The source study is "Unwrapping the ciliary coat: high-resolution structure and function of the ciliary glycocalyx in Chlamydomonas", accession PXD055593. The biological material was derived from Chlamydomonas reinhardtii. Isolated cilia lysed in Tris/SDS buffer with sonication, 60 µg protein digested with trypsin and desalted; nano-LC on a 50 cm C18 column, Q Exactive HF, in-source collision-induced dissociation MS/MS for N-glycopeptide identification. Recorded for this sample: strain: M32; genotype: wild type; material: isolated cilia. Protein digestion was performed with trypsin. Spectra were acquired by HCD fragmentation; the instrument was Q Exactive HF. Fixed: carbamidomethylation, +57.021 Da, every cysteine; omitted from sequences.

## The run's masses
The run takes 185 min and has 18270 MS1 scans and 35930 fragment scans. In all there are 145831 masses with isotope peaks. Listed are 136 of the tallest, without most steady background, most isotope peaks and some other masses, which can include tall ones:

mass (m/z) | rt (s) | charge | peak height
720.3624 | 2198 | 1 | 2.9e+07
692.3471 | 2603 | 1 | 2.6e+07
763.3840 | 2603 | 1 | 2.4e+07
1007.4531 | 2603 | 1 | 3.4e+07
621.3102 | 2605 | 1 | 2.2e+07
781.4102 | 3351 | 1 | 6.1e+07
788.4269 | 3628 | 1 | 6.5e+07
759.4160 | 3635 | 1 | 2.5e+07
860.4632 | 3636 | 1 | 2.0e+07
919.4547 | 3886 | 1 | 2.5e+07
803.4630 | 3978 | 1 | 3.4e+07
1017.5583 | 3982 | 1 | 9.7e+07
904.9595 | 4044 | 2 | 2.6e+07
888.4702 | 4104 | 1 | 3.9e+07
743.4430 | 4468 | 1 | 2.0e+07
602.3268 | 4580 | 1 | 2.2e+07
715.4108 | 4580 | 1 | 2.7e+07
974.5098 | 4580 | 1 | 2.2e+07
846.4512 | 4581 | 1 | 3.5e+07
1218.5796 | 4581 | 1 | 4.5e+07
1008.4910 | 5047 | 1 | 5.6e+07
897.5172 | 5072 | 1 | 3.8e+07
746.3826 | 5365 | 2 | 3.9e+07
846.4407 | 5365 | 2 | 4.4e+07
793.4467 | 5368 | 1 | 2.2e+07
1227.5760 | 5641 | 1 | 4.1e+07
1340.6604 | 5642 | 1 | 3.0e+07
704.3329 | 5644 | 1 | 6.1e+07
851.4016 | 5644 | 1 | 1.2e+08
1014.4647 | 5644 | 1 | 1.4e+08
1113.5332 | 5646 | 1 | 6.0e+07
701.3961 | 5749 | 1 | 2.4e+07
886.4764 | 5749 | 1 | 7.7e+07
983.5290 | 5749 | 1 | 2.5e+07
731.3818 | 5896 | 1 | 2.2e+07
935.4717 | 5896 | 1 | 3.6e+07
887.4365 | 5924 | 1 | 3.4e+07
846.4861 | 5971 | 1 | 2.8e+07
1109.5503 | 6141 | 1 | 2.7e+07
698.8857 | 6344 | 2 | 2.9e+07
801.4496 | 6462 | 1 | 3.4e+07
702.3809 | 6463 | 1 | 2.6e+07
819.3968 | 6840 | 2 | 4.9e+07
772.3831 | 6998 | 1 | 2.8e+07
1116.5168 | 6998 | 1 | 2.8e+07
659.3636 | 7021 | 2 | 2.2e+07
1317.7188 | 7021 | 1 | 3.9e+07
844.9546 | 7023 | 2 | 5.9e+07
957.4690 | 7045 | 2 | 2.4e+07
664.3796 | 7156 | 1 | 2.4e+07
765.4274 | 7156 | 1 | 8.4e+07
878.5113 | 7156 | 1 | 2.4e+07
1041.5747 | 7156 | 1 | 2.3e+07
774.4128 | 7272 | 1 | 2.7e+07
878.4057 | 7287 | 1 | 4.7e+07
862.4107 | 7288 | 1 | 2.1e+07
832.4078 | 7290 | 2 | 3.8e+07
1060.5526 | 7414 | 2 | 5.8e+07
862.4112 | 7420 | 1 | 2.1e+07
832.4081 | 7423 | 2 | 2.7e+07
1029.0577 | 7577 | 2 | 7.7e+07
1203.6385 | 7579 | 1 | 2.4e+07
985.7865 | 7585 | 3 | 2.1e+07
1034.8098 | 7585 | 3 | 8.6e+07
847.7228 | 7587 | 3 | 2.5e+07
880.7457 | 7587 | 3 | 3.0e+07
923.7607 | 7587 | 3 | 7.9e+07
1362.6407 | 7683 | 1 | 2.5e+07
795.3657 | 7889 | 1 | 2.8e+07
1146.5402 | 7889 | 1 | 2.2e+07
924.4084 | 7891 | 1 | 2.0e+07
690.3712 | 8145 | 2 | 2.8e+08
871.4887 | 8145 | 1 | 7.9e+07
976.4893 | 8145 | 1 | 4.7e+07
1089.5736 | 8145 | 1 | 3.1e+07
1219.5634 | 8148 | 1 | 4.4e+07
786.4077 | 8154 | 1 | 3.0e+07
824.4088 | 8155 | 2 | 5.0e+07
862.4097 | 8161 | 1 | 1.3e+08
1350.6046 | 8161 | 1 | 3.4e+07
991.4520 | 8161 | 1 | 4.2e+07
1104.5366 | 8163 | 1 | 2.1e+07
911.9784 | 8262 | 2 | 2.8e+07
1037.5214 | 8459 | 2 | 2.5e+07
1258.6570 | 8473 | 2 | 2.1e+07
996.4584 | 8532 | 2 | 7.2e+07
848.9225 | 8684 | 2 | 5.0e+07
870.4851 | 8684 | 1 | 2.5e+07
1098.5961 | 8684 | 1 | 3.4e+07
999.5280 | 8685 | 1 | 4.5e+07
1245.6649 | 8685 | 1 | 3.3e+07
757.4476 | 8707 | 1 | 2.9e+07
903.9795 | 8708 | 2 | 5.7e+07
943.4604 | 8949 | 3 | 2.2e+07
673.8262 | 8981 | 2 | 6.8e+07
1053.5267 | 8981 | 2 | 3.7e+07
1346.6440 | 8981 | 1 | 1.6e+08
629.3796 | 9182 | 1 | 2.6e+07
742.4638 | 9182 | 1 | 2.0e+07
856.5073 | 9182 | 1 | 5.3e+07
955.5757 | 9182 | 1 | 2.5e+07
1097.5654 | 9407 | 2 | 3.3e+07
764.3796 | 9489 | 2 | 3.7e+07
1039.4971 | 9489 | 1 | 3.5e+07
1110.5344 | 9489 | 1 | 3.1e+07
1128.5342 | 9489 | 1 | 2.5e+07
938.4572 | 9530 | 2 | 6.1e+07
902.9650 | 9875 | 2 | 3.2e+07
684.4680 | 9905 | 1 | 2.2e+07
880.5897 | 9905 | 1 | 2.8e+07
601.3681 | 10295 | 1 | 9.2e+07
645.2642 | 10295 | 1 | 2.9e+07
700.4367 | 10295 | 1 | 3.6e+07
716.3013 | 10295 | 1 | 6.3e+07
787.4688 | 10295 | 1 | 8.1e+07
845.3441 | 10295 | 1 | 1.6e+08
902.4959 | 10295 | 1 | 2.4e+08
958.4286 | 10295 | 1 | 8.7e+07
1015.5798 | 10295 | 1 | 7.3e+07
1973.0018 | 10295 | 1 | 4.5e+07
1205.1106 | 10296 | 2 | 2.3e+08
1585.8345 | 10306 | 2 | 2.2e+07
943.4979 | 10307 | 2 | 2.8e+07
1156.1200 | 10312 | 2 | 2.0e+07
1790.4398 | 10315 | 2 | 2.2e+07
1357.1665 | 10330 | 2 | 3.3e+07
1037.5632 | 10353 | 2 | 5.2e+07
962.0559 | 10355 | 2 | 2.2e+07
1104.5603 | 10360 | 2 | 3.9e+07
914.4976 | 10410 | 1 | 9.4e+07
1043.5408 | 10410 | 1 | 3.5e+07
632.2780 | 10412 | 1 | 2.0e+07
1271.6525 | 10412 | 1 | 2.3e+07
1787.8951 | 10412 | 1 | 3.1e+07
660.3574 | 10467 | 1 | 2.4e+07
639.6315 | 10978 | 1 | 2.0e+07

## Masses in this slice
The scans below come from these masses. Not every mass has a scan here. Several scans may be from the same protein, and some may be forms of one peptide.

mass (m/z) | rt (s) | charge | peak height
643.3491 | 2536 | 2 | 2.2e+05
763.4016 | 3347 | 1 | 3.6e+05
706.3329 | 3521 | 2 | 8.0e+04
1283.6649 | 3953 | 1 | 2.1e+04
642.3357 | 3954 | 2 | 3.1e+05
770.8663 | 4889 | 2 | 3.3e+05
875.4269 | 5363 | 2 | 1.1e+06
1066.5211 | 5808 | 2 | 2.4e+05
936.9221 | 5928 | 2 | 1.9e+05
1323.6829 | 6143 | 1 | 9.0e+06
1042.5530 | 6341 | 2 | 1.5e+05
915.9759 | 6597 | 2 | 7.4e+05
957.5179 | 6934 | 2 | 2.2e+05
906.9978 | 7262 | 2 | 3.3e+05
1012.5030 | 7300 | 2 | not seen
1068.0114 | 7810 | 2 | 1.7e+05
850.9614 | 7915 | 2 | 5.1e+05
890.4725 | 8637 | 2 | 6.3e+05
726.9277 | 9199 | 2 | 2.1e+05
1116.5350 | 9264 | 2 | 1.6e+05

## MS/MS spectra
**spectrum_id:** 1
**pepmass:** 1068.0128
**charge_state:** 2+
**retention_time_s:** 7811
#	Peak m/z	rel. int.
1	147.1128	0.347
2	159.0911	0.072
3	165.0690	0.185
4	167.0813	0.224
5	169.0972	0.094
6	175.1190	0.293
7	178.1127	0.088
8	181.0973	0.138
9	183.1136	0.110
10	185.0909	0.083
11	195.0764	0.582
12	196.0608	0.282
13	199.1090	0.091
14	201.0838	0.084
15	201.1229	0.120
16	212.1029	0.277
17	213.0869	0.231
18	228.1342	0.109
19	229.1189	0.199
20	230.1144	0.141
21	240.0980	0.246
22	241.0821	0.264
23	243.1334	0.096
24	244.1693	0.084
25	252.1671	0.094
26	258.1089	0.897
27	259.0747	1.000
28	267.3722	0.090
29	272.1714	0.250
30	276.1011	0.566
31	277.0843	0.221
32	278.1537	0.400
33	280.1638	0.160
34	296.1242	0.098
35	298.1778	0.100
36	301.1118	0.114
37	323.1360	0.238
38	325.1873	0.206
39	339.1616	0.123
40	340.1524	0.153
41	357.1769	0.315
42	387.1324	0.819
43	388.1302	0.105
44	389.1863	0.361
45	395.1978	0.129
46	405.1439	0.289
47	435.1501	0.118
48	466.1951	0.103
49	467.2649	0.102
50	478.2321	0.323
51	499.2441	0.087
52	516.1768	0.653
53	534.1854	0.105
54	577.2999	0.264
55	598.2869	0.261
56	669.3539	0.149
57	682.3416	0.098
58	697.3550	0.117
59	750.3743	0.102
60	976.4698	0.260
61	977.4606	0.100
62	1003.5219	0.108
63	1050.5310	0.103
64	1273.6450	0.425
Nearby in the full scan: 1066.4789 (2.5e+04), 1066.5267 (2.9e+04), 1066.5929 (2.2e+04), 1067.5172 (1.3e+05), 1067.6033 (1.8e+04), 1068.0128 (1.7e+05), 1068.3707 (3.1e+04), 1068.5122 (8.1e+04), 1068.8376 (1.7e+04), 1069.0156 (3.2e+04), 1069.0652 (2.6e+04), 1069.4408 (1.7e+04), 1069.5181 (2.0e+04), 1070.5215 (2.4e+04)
Annotated peaks: 259.0747 b2-H2O, 387.1324 b3-H2O, 516.1768 b4-H2O, 1273.6450 y12, 278.1537 y2, 389.1863 y3-H2O, 147.1128 y1, 478.2321 y4, 357.1769 internal-QEV, 405.1439 b3, 577.2999 y5, 976.4698 y9, 213.0869 b2-CH4SO, 277.0843 b2, 280.1638 internal-PTV-H2O, 301.1118 internal-GQD, 534.1854 b4, 298.1778 internal-PTV, 682.3416 b6-CH4SO
Best candidate: EM(+15.99)QEVLDPTVGQDVVAEMK via the M+1 peak - 0.99

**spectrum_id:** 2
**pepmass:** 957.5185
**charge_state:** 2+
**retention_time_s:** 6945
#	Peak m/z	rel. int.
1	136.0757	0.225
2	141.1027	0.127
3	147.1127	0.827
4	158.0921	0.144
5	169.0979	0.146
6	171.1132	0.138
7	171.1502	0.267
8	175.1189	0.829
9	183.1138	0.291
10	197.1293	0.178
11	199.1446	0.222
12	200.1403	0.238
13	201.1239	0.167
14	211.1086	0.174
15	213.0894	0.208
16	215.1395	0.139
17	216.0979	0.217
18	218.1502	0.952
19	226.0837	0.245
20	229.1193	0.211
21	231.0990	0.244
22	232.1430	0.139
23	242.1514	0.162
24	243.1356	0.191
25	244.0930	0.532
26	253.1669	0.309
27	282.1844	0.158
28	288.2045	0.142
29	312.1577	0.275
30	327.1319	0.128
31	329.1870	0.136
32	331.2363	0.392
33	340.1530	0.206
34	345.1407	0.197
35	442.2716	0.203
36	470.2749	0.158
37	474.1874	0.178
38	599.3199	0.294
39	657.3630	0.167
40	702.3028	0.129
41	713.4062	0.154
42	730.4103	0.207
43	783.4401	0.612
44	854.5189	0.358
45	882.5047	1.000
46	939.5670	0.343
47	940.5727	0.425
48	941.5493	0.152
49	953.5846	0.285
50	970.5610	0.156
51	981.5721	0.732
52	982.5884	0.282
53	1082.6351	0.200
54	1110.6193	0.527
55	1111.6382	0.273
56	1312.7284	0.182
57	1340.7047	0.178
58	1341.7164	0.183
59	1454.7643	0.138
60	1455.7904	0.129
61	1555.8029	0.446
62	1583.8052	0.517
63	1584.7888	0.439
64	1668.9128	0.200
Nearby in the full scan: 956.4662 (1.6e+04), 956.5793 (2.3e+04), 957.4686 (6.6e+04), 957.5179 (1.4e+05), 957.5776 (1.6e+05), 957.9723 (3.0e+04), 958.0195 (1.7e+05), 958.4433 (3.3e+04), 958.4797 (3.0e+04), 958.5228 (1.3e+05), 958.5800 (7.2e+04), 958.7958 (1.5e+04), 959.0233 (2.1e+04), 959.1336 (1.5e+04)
Annotated peaks: 882.5047 b8, 218.1502 y2, 147.1127 y1, 981.5721 b9, 783.4401 b7, 244.0930 internal-EN, 1110.6193 b10, 1583.8052 b14, 1555.8029 y14-H2O, 331.2363 y3, 854.5189 a8, 253.1669 b2-NH3, 599.3199 b5, 953.5846 a9, 171.1502 internal-VV-CO, 226.0837 internal-EN-H2O, 231.0990 internal-ET, 200.1403 y2-H2O, 199.1446 internal-VV, 216.0979 internal-EN-CO, 229.1193 internal-VE, 213.0894 internal-ET-H2O, 442.2716 y4-H2O, 345.1407 internal-TEN, 243.1356 internal-EL, 1341.7164 b12 isotope, 1340.7047 b12, 474.1874 internal-ETEN, 211.1086 internal-VE-H2O, 201.1239 y2-NH3, 470.2749 b4, 215.1395 internal-EL-CO, 171.1132 internal-AV, 1454.7643 b13, 327.1319 internal-TEN-H2O
Best candidate: IRAEELAVVETENELAK - 0.99

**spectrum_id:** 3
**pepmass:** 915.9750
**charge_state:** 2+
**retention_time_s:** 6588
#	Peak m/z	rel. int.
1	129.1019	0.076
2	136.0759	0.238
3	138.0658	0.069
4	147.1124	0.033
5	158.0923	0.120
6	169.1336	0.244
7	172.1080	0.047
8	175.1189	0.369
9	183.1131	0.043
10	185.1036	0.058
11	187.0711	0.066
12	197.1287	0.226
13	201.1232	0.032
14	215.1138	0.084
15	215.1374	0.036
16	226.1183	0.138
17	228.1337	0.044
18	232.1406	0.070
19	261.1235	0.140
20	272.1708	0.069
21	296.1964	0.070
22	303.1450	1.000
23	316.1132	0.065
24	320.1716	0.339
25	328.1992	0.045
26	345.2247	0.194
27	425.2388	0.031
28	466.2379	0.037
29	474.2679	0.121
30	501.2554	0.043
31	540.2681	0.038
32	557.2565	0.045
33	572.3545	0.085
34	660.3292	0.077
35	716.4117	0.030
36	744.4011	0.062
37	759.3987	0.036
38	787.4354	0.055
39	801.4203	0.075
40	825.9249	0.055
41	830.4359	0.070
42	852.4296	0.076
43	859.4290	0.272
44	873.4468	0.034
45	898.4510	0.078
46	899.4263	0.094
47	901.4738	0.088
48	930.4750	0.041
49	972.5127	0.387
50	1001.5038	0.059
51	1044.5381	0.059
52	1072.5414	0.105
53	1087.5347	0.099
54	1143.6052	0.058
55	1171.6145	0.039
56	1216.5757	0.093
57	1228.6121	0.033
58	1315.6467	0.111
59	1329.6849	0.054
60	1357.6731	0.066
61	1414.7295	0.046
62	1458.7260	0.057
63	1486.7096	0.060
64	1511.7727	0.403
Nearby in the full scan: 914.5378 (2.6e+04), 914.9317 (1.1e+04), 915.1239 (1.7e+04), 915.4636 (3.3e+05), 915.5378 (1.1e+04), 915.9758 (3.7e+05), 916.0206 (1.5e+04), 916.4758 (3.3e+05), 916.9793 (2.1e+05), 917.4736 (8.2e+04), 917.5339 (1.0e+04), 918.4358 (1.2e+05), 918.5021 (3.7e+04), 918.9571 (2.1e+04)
Annotated peaks: 303.1450 b2-NH3, 1511.7727 y15, 972.5127 y10, 175.1189 y1, 320.1716 b2, 859.4290 b7, 169.1336 internal-PV-CO, 136.0759 Y immonium, 197.1287 internal-PV, 345.2247 y3, 474.2679 y4, 158.0923 y1-NH3, 1315.6467 y13, 1072.5414 b10, 1087.5347 y11, 1216.5757 y12, 901.4738 y9, 215.1138 y2-NH3, 660.3292 y6, 830.4359 y8, 232.1406 y2, 296.1964 internal-PVV, 187.0711 internal-DA, 1357.6731 b13, 316.1132 internal-EDA, 744.4011 b6, 1486.7096 b14, 1001.5038 b9, 1458.7260 a14, 825.9249 y16-NH3++, 1329.6849 a13, 1414.7295 y14, 328.1992 y3-NH3, 228.1337 internal-AVG, 501.2554 b9++, 930.4750 b8, 1171.6145 b11, 540.2681 internal-PVVED, 759.3987 y7, 425.2388 internal-PVVE, 716.4117 a6
Best candidate: YRPVVEDAAAVGEELGR - 0.99

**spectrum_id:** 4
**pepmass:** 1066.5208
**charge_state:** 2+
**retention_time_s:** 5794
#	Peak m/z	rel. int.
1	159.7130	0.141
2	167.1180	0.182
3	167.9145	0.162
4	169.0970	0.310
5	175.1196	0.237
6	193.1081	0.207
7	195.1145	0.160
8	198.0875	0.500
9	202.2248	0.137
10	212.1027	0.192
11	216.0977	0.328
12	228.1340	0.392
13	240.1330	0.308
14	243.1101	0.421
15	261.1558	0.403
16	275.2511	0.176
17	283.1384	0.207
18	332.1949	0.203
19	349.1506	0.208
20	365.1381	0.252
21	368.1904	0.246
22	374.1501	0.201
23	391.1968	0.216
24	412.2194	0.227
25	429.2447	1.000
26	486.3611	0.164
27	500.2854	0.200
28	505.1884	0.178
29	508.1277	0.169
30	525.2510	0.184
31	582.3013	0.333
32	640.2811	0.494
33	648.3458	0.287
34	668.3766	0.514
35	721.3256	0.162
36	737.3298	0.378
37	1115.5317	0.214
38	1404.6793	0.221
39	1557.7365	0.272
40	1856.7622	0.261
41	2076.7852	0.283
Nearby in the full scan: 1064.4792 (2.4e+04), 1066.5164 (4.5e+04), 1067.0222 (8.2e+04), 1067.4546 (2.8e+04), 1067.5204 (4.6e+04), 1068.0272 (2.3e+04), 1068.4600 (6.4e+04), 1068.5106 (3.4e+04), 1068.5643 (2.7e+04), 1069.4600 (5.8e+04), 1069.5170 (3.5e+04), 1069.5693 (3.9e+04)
Annotated peaks: 429.2447 y4, 668.3766 y7, 198.0875 b3-H2O, 261.1558 y2, 216.0977 b3, 240.1330 internal-PAA, 368.1904 b5-H2O, 412.2194 y4-NH3, 1404.6793 y14, 283.1384 internal-PAN, 332.1949 y3, 500.2854 y5, 212.1027 internal-GGP, 525.2510 internal-PPQAM
Best candidate: GSAVAMGGPPPPQAMDPAAPANK - 0.90

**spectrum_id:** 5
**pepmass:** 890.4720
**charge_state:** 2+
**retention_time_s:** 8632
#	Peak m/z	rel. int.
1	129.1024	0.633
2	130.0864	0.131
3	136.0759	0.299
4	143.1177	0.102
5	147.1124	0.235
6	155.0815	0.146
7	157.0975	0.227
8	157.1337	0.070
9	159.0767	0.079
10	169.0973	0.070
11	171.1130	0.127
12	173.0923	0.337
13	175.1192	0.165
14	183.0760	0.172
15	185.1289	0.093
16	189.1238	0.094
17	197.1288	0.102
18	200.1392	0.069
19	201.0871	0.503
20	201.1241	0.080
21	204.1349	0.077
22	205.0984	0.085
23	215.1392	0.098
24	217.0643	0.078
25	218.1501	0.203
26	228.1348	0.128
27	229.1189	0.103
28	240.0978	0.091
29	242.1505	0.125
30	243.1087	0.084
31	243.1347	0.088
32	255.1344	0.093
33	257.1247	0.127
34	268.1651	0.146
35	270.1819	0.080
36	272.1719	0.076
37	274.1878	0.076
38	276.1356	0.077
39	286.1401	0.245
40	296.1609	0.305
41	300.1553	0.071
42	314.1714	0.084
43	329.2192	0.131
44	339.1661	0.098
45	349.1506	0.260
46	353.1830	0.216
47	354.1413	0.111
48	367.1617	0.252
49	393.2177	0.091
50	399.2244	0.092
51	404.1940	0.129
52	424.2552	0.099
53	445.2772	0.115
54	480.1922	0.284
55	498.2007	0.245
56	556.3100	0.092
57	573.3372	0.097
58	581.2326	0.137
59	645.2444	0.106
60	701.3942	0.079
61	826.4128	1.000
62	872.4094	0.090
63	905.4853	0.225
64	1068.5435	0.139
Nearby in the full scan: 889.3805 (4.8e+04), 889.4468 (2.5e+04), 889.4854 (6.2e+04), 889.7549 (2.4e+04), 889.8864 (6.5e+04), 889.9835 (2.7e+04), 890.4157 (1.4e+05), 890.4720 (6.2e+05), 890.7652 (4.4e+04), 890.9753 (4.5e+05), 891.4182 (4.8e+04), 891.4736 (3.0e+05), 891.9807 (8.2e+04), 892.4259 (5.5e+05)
Annotated peaks: 129.1024 y1-H2O, 201.0871 b2, 173.0923 a2, 296.1609 b3-H2O, 136.0759 Y immonium, 286.1401 internal-GVE, 147.1124 y1, 905.4853 y8, 353.1830 b4-H2O, 218.1501 y2, 183.0760 b2-H2O, 1068.5435 y9, 130.0864 y1-NH3, 404.1940 internal-FQQ, 242.1505 internal-ALG, 445.2772 y4, 573.3372 y5, 556.3100 y5-NH3, 399.2244 internal-LGVE, 314.1714 b3, 270.1819 internal-LGV, 201.1241 y2-NH3, 701.3942 y6, 200.1392 y2-H2O
Best candidate: EALGVELYGFQQNLAK - 0.99

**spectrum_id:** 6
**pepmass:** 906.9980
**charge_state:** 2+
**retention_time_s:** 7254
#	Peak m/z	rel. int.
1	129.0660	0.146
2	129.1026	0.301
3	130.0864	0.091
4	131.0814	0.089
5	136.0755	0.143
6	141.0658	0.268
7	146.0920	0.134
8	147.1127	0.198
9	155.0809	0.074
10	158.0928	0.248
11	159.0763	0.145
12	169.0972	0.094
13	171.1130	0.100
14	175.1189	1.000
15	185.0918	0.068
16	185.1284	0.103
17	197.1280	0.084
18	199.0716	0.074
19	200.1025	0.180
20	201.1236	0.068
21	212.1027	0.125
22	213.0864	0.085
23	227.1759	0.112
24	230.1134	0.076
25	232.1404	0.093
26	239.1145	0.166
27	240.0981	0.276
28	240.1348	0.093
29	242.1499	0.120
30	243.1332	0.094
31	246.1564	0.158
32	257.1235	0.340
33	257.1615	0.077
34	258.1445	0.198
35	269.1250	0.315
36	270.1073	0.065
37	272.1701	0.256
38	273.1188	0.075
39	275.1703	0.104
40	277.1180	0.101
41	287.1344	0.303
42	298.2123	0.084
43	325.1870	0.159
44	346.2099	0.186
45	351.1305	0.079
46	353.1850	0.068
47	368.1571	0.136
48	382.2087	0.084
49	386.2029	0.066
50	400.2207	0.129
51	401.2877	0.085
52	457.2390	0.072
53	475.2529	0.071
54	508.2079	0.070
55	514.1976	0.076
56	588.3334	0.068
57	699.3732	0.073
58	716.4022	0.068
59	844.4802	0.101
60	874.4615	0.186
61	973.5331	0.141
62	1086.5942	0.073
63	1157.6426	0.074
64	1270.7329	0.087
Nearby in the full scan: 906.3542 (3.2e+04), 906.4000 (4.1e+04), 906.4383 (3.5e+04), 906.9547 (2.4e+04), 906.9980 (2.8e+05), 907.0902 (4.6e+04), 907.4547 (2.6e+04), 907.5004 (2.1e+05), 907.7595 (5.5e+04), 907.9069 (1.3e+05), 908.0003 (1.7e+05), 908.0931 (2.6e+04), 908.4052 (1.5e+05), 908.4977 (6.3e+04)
Annotated peaks: 269.1250 b3-H2O, 287.1344 b3, 129.1026 y1-H2O, 141.0658 b2-H2O, 147.1127 y1, 258.1445 y2-NH3, 874.4615 y8, 346.2099 y3, 159.0763 b2, 973.5331 y9, 400.2207 internal-SAQL, 275.1703 y2, 130.0864 y1-NH3, 131.0814 a2, 1270.7329 y12, 298.2123 internal-LAL, 257.1615 y2-H2O, 1157.6426 y11, 699.3732 y6-NH3, 457.2390 y4-H2O, 475.2529 y4, 716.4022 y6, 588.3334 y5, 386.2029 internal-VSAQ, 270.1073 b3-NH3
Best candidate: GTQQQLALVSAQLEAQK - 0.99

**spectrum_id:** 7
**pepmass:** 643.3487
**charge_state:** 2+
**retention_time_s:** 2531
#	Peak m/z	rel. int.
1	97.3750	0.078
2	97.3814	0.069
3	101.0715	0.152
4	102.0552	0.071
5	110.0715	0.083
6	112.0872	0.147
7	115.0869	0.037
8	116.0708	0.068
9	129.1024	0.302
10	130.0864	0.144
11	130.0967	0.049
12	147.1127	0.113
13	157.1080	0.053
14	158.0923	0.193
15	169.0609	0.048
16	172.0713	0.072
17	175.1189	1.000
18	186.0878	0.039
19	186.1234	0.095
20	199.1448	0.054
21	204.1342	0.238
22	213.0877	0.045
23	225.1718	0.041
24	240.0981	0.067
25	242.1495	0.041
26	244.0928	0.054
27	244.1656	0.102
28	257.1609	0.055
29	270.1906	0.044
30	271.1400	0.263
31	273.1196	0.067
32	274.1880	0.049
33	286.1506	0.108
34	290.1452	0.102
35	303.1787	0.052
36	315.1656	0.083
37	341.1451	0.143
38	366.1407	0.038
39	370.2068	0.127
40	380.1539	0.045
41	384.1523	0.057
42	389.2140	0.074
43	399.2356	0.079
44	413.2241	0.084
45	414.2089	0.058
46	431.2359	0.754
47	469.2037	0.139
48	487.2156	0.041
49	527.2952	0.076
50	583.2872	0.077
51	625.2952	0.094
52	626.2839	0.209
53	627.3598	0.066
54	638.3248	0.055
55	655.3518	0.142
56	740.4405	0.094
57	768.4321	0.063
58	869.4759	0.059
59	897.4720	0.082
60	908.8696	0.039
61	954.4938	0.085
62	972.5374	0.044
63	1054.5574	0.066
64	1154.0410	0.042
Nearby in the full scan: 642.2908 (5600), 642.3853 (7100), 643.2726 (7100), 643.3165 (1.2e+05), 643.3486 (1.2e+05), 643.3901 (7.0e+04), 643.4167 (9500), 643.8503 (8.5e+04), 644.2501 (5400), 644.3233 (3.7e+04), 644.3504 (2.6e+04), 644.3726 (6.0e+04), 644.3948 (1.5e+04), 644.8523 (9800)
Annotated peaks: 129.1024 y1-H2O, 204.1342 y2, 101.0715 Q immonium, 112.0872 R-NH3 immonium, 130.0864 y1-NH3, 655.3518 b5, 147.1127 y1, 186.1234 y2-H2O, 740.4405 a6, 954.4938 b8, 315.1656 y3-NH3, 897.4720 b7, 399.2356 b3, 527.2952 b4, 389.2140 y4, 102.0552 E immonium, 627.3598 a5, 768.4321 b6, 638.3248 b5-NH3, 270.1906 b2
Best candidate: RLEQQLEGQGK - 0.99

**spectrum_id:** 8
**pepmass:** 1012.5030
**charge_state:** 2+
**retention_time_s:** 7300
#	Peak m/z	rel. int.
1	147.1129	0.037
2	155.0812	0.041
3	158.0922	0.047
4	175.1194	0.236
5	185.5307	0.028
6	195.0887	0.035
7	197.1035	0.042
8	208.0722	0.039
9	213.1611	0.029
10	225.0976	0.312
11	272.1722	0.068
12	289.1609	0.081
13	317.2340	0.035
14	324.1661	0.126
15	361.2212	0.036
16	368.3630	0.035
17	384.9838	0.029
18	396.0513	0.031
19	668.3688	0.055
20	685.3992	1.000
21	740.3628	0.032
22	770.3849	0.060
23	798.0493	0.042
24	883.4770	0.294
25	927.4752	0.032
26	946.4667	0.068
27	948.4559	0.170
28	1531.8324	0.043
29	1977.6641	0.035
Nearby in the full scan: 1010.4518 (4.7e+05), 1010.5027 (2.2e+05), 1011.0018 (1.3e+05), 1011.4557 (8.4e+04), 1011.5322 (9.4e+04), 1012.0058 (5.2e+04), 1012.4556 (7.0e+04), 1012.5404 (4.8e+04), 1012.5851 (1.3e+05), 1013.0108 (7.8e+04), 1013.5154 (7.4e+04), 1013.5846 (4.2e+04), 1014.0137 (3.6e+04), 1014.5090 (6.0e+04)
Annotated peaks: 225.0976 b2, 883.4770 y11, 175.1194 y1, 324.1661 b3, 289.1609 y3, 158.0922 y1-NH3, 197.1035 a2, 740.3628 b7
Best candidate: SHVTSLDWVDPAAGAGIGGGR via the M+1 peak - 0.85

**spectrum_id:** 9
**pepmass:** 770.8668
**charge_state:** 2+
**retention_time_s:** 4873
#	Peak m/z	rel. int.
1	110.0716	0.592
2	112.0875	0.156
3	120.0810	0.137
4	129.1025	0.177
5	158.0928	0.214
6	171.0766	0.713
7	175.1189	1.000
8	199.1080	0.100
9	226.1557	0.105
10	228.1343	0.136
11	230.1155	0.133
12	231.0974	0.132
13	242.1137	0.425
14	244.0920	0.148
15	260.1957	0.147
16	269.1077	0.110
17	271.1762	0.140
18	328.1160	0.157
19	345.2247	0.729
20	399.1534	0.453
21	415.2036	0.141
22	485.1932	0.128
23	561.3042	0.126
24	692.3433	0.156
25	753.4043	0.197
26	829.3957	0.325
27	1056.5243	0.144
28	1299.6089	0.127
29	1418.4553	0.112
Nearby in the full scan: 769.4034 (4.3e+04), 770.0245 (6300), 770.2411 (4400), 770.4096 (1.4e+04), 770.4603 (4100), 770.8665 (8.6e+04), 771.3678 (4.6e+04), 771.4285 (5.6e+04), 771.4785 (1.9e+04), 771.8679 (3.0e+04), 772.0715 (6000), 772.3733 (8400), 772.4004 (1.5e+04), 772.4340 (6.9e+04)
Annotated peaks: 175.1189 y1, 345.2247 y3, 171.0766 b2, 110.0716 H immonium, 242.1137 b3, 829.3957 y7, 158.0928 y1-NH3, 692.3433 y6, 112.0875 R-NH3 immonium, 244.0920 internal-NE, 1056.5243 y9, 415.2036 y7++, 271.1762 y2-NH3, 228.1343 internal-NI, 485.1932 b5, 1299.6089 y11, 561.3042 y5, 269.1077 internal-HM
Best candidate: (+42.01)-GAANENIHMTDGIR - 0.99

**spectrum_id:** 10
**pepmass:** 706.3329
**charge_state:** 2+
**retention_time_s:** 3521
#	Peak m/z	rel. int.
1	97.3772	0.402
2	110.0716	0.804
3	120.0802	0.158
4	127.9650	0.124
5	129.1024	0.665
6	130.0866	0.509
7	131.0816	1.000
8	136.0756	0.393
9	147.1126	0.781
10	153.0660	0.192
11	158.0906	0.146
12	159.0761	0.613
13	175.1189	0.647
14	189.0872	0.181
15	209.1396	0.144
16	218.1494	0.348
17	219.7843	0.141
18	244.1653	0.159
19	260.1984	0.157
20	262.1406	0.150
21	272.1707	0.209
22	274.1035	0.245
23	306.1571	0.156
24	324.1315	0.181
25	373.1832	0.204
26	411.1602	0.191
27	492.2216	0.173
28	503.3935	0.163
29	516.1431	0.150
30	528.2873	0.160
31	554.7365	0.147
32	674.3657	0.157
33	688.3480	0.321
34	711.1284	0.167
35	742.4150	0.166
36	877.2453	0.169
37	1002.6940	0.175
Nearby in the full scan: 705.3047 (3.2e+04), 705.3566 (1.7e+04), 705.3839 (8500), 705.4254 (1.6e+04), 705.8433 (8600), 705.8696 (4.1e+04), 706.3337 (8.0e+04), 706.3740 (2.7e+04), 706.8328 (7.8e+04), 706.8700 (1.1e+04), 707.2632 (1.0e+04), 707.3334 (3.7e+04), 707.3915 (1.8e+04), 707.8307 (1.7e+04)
Annotated peaks: 131.0816 a2, 110.0716 H immonium, 147.1126 y1, 129.1024 y1-H2O, 159.0761 b2, 130.0866 y1-NH3, 136.0756 Y immonium, 218.1494 y2, 274.1035 b3, 411.1602 internal-SGEH, 189.0872 internal-TS, 324.1315 internal-GEH, 120.0802 F immonium
Best candidate: SADTSGEHVFYAK - 0.70

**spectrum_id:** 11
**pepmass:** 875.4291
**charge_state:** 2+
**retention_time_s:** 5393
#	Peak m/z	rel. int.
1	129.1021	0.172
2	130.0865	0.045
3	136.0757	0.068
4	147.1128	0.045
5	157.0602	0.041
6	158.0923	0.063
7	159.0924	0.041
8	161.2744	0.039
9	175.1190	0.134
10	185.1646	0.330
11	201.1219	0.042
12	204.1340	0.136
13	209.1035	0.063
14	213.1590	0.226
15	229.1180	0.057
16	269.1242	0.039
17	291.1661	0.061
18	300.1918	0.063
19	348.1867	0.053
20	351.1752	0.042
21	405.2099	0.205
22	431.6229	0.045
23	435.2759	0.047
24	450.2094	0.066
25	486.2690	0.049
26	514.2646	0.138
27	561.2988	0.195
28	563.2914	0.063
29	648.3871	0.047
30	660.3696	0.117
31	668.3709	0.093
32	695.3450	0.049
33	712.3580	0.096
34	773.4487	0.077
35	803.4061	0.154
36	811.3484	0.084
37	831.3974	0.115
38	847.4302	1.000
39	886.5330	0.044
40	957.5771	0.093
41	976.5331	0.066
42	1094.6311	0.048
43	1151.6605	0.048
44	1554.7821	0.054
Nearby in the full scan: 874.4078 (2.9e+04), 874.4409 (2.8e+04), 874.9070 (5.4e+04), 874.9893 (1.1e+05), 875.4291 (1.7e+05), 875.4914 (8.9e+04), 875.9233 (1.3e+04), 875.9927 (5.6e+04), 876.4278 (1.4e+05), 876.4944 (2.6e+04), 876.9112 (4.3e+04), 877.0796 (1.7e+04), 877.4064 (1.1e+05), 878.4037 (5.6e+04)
Annotated peaks: nothing assigned
Best candidate: no peptide assigned
A peptide near this m/z would explain some peaks: IVSNPSGHALLVGVGGSGK (2+), giving 147.1128 y1, 204.1340 y2, 213.1590 b2, 291.1661 y3, 300.1918 b3, 348.1867 y4, 405.2099 y5, 561.2988 y7, 660.3696 y8, 773.4487 y9, 886.5330 y10, 957.5771 y11, 1094.6311 y12, 1151.6605 y13

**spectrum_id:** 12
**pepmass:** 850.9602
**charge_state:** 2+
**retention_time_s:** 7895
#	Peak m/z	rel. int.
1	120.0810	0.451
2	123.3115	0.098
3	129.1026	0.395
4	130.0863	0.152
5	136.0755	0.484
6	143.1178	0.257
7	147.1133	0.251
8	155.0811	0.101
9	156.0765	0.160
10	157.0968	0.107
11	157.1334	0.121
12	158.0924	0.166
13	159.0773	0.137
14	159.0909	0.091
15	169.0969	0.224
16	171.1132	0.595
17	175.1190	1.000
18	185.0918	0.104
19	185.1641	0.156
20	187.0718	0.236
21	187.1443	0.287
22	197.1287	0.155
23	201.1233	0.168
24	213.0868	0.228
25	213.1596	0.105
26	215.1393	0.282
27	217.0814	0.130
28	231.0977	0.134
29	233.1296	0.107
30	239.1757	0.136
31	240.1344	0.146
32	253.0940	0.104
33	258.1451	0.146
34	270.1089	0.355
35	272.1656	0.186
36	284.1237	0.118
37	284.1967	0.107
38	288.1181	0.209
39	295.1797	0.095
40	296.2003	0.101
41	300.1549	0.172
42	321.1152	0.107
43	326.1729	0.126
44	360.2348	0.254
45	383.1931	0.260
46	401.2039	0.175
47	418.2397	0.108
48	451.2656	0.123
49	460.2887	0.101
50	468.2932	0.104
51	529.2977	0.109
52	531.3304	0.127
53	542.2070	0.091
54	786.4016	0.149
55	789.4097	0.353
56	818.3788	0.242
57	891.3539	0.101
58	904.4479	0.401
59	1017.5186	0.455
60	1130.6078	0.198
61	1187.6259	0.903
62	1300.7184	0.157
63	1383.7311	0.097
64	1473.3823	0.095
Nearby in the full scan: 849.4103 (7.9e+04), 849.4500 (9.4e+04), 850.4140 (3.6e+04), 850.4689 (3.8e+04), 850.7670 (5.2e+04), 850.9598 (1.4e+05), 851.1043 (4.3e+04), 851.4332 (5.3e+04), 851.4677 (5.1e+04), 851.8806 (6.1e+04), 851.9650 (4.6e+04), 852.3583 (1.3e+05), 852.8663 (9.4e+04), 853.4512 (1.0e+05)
Annotated peaks: 1187.6259 y10, 171.1132 b2, 1017.5186 y8, 904.4479 y7, 129.1026 y1-H2O, 270.1089 internal-GET-H2O, 789.4097 y6, 383.1931 b4-H2O, 143.1178 a2, 147.1133 y1, 288.1181 internal-GET, 1130.6078 y9, 272.1656 a3, 401.2039 b4, 300.1549 b3, 1300.7184 y11, 130.0863 y1-NH3, 531.3304 y4, 418.2397 y3, 284.1967 internal-LGL, 1383.7311 y12-H2O
Best candidate: LGETLGLLDEELRDK - 0.99

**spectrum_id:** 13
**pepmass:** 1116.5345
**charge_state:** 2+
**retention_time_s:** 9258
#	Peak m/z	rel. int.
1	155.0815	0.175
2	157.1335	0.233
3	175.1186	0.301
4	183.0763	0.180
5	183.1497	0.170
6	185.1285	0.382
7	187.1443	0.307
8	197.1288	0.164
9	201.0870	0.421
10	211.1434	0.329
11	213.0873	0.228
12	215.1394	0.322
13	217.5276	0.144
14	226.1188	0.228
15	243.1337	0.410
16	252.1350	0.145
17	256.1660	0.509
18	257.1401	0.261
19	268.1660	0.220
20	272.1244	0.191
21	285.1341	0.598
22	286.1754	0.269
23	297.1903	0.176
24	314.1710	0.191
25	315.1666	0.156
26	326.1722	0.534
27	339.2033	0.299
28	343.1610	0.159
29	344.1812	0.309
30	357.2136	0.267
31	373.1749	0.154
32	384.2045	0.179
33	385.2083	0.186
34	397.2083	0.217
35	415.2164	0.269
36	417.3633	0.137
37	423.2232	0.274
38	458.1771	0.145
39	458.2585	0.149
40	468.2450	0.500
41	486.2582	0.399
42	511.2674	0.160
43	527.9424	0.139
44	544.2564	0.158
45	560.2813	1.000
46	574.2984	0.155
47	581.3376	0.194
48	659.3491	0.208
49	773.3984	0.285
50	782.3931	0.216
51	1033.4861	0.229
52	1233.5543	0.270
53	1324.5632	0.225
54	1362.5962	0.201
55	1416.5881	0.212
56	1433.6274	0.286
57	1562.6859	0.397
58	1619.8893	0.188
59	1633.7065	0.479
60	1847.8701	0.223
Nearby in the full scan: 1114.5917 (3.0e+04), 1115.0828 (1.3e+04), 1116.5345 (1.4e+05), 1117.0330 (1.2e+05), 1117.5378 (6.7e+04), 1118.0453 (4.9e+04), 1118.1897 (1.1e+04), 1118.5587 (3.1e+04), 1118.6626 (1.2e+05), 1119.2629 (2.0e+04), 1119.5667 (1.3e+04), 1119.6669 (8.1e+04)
Annotated peaks: 560.2813 y4, 326.1722 internal-LET-H2O, 256.1660 b3, 468.2450 b5-H2O, 1633.7065 y14, 486.2582 b5, 1562.6859 y13, 344.1812 internal-LET, 1433.6274 y12, 773.3984 y6, 423.2232 y3, 1233.5543 y10, 415.2164 internal-ALET, 286.1754 internal-TLA, 357.2136 a4, 1033.4861 y8, 1847.8701 y16, 268.1660 internal-TLA-H2O, 1416.5881 y12-NH3, 659.3491 y5, 1362.5962 y11, 581.3376 b6-H2O, 314.1710 internal-ALE, 272.1244 internal-AEA, 385.2083 b4, 384.2045 internal-VHF, 343.1610 internal-ENV, 458.2585 a5
Best candidate: AALETLAEAEAEMENVHFEK - 0.98

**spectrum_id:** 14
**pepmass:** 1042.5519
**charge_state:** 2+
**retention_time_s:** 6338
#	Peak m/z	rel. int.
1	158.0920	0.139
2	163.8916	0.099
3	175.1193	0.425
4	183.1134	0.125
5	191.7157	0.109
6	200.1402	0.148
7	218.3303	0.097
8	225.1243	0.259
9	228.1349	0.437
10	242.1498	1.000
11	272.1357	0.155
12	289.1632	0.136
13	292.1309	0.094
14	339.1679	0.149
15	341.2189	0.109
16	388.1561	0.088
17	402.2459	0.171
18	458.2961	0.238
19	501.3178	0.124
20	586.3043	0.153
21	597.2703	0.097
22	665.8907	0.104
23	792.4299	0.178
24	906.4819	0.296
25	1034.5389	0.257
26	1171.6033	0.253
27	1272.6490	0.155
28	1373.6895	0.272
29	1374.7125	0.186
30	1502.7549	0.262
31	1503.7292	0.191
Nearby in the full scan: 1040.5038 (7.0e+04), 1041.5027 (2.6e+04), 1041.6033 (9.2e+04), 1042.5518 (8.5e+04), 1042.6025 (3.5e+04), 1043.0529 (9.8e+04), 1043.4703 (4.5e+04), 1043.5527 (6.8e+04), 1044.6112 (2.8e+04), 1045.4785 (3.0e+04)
Annotated peaks: 242.1498 b2, 228.1349 internal-LN, 175.1193 y1, 906.4819 y7, 1373.6895 y11, 1502.7549 y12, 225.1243 b2-NH3, 1034.5389 y8, 1171.6033 y9, 792.4299 y6, 402.2459 y3, 272.1357 y2-NH3, 1272.6490 y10, 586.3043 y9++, 200.1402 internal-LN-CO, 158.0920 y1-NH3, 289.1632 y2, 501.3178 y4, 341.2189 internal-LNL, 292.1309 internal-YQ
Best candidate: LQLNLETTHQNYQVINR - 0.99

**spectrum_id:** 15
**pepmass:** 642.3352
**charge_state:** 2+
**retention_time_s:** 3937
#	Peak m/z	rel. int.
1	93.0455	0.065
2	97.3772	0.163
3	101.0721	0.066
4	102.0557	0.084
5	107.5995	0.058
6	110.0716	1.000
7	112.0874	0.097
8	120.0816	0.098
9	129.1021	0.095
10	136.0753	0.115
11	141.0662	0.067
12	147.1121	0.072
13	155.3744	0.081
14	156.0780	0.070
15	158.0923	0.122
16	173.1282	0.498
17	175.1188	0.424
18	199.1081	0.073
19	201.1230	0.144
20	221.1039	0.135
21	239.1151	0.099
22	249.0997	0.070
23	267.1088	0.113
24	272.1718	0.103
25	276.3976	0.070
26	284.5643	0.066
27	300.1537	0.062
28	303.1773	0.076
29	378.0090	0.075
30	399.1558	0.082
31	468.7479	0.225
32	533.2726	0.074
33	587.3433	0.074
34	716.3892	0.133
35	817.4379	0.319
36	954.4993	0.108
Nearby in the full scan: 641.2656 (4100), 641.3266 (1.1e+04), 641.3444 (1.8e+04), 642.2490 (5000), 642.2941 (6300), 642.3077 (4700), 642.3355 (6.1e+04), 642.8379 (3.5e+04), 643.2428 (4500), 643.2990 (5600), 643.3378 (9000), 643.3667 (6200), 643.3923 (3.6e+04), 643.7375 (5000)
Annotated peaks: 110.0716 H immonium, 173.1282 a2, 175.1188 y1, 817.4379 y7, 468.7479 y8-H2O++, 201.1230 b2, 221.1039 internal-HT-H2O, 716.3892 y6, 158.0923 y1-NH3, 267.1088 internal-EH, 954.4993 y8, 239.1151 internal-HT, 112.0874 R-NH3 immonium, 102.0557 E immonium, 587.3433 y5, 533.2726 y9-H2O++, 249.0997 internal-EH-H2O, 300.1537 internal-AEV
Best candidate: SLEHTEAEVLR - 0.99

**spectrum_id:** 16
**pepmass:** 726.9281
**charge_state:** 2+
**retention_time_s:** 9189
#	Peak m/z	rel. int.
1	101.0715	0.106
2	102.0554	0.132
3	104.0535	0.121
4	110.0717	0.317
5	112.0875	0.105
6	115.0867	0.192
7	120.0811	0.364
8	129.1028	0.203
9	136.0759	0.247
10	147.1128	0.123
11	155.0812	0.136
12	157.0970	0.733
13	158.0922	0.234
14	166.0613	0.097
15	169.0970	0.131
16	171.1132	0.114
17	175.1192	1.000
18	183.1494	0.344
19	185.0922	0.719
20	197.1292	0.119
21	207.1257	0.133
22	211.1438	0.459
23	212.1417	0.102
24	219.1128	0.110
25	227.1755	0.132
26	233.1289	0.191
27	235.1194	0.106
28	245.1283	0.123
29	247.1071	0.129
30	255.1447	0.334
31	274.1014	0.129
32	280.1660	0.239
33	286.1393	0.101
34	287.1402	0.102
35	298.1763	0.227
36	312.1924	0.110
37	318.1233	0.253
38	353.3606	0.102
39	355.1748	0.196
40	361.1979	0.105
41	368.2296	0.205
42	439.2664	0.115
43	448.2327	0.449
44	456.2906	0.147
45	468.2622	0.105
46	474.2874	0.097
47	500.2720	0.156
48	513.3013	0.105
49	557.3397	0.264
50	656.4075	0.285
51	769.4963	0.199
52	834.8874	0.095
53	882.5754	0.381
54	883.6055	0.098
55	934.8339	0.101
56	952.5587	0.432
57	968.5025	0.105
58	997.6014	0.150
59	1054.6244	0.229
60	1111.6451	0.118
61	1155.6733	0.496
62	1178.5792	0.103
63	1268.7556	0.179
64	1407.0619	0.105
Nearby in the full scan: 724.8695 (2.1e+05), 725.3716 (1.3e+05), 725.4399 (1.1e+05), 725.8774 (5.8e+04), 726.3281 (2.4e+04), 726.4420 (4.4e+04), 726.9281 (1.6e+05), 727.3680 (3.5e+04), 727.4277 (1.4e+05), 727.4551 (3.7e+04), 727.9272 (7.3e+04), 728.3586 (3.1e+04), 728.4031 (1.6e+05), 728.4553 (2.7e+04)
Annotated peaks: 175.1192 y1, 157.0970 a2, 185.0922 b2, 1155.6733 y11, 211.1438 internal-PI, 882.5754 y8, 183.1494 internal-PI-CO, 656.4075 y6, 557.3397 y5, 280.1660 b3-H2O, 158.0922 y1-NH3, 1054.6244 y10, 298.1763 b3, 769.4963 y7, 1268.7556 y12, 997.6014 y9, 456.2906 y4, 227.1755 internal-LL, 274.1014 internal-TGD, 439.2664 y4-NH3, 312.1924 internal-PIT, 112.0875 R-NH3 immonium, 286.1393 internal-GDL
Best candidate: SPITGDLLVTPLAR - 0.99

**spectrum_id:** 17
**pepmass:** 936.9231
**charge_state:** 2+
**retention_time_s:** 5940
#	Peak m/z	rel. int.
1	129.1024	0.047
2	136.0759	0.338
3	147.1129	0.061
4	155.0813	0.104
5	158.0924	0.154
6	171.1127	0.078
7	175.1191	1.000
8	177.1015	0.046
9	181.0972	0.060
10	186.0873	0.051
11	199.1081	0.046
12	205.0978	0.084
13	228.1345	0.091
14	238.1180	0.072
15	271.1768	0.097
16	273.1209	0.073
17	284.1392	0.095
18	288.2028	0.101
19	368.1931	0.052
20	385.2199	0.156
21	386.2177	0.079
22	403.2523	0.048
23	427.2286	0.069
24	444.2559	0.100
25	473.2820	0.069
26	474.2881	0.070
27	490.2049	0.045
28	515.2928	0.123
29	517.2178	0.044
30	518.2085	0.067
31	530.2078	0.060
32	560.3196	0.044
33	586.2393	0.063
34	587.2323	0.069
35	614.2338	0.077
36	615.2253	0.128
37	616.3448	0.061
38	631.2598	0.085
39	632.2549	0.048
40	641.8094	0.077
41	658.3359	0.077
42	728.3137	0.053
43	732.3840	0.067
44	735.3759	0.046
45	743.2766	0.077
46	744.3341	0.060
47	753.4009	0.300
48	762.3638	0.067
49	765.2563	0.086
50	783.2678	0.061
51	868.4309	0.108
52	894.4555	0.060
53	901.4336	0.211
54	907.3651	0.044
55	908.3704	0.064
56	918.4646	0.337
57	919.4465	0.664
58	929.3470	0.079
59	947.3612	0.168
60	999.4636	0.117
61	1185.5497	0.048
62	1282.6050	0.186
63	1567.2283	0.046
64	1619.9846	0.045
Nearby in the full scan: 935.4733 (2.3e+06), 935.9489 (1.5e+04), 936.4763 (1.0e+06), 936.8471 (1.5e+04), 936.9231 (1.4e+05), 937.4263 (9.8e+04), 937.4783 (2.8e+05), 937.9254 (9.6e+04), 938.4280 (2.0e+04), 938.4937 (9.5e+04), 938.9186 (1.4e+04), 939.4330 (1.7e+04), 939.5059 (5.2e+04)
Annotated peaks: 175.1191 y1, 136.0759 Y immonium, 753.4009 y7, 1282.6050 y11, 158.0924 y1-NH3, 515.2928 y5, 999.4636 y9, 868.4309 y8, 444.2559 y4, 641.8094 y11++, 427.2286 y4-NH3, 616.3448 y6, 530.2078 internal-PWMD, 728.3137 internal-PTPWMD, 1185.5497 y10
Best candidate: DGYGPTPWMDHTAPTAR - 0.99

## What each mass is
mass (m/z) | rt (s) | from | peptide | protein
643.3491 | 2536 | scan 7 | RLEQQLEGQGK | FAP172
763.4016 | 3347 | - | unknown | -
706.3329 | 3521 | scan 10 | SADTSGEHVFYAK (uncertain) | Uncharacterized protein (A8HPK6), if the peptide is right
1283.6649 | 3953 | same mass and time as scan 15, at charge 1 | SLEHTEAEVLR | FAP172
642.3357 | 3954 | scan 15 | SLEHTEAEVLR | FAP172
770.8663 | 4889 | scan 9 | (+42.01)-GAANENIHMTDGIR | Uncharacterized protein (A8HPK6)
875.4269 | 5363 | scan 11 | unknown | -
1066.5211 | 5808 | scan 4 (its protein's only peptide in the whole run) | GSAVAMGGPPPPQAMDPAAPANK | Detergent resistant membrane protein-2 (Q1ALD6) (rests on one peptide)
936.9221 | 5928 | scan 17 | DGYGPTPWMDHTAPTAR | Uncharacterized protein (A8HPK6)
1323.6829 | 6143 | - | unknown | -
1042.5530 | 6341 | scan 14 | LQLNLETTHQNYQVINR | FAP172
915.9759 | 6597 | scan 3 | YRPVVEDAAAVGEELGR | FAP172
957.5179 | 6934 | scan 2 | IRAEELAVVETENELAK | FAP172
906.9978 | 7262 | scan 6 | GTQQQLALVSAQLEAQK | FAP172
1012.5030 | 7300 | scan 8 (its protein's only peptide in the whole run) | SHVTSLDWVDPAAGAGIGGGR via the M+1 peak | EF-hand domain-containing protein (A0A2K3DIJ7) (rests on one peptide)
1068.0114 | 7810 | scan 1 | EM(+15.99)QEVLDPTVGQDVVAEMK via the M+1 peak | FAP172
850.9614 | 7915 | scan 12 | LGETLGLLDEELRDK | FAP172
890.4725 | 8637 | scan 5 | EALGVELYGFQQNLAK | FAP172
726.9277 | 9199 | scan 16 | SPITGDLLVTPLAR | Uncharacterized protein (A8JFD9)
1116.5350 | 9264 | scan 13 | AALETLAEAEAEMENVHFEK | FAP172

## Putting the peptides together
- Scans 1, 2, 3, 5, 6, 7, 12, 13, 14 and 15: 10 peptides of Flagellar-associated protein 172 (FAP172, A0A0A1GYE8). These scans cover residues 69-101, 196-212, 217-236, 333-343, 404-420, 435-449, 559-569, 664-682 and 850-866 of its 904 residues.
- Scans 9 and 17: 2 peptides of Uncharacterized protein (CHLRE_01g015850v5, A8HPK6). These scans cover residues 2-15 and 205-221 of its 312 residues. Scan 10 may belong here too.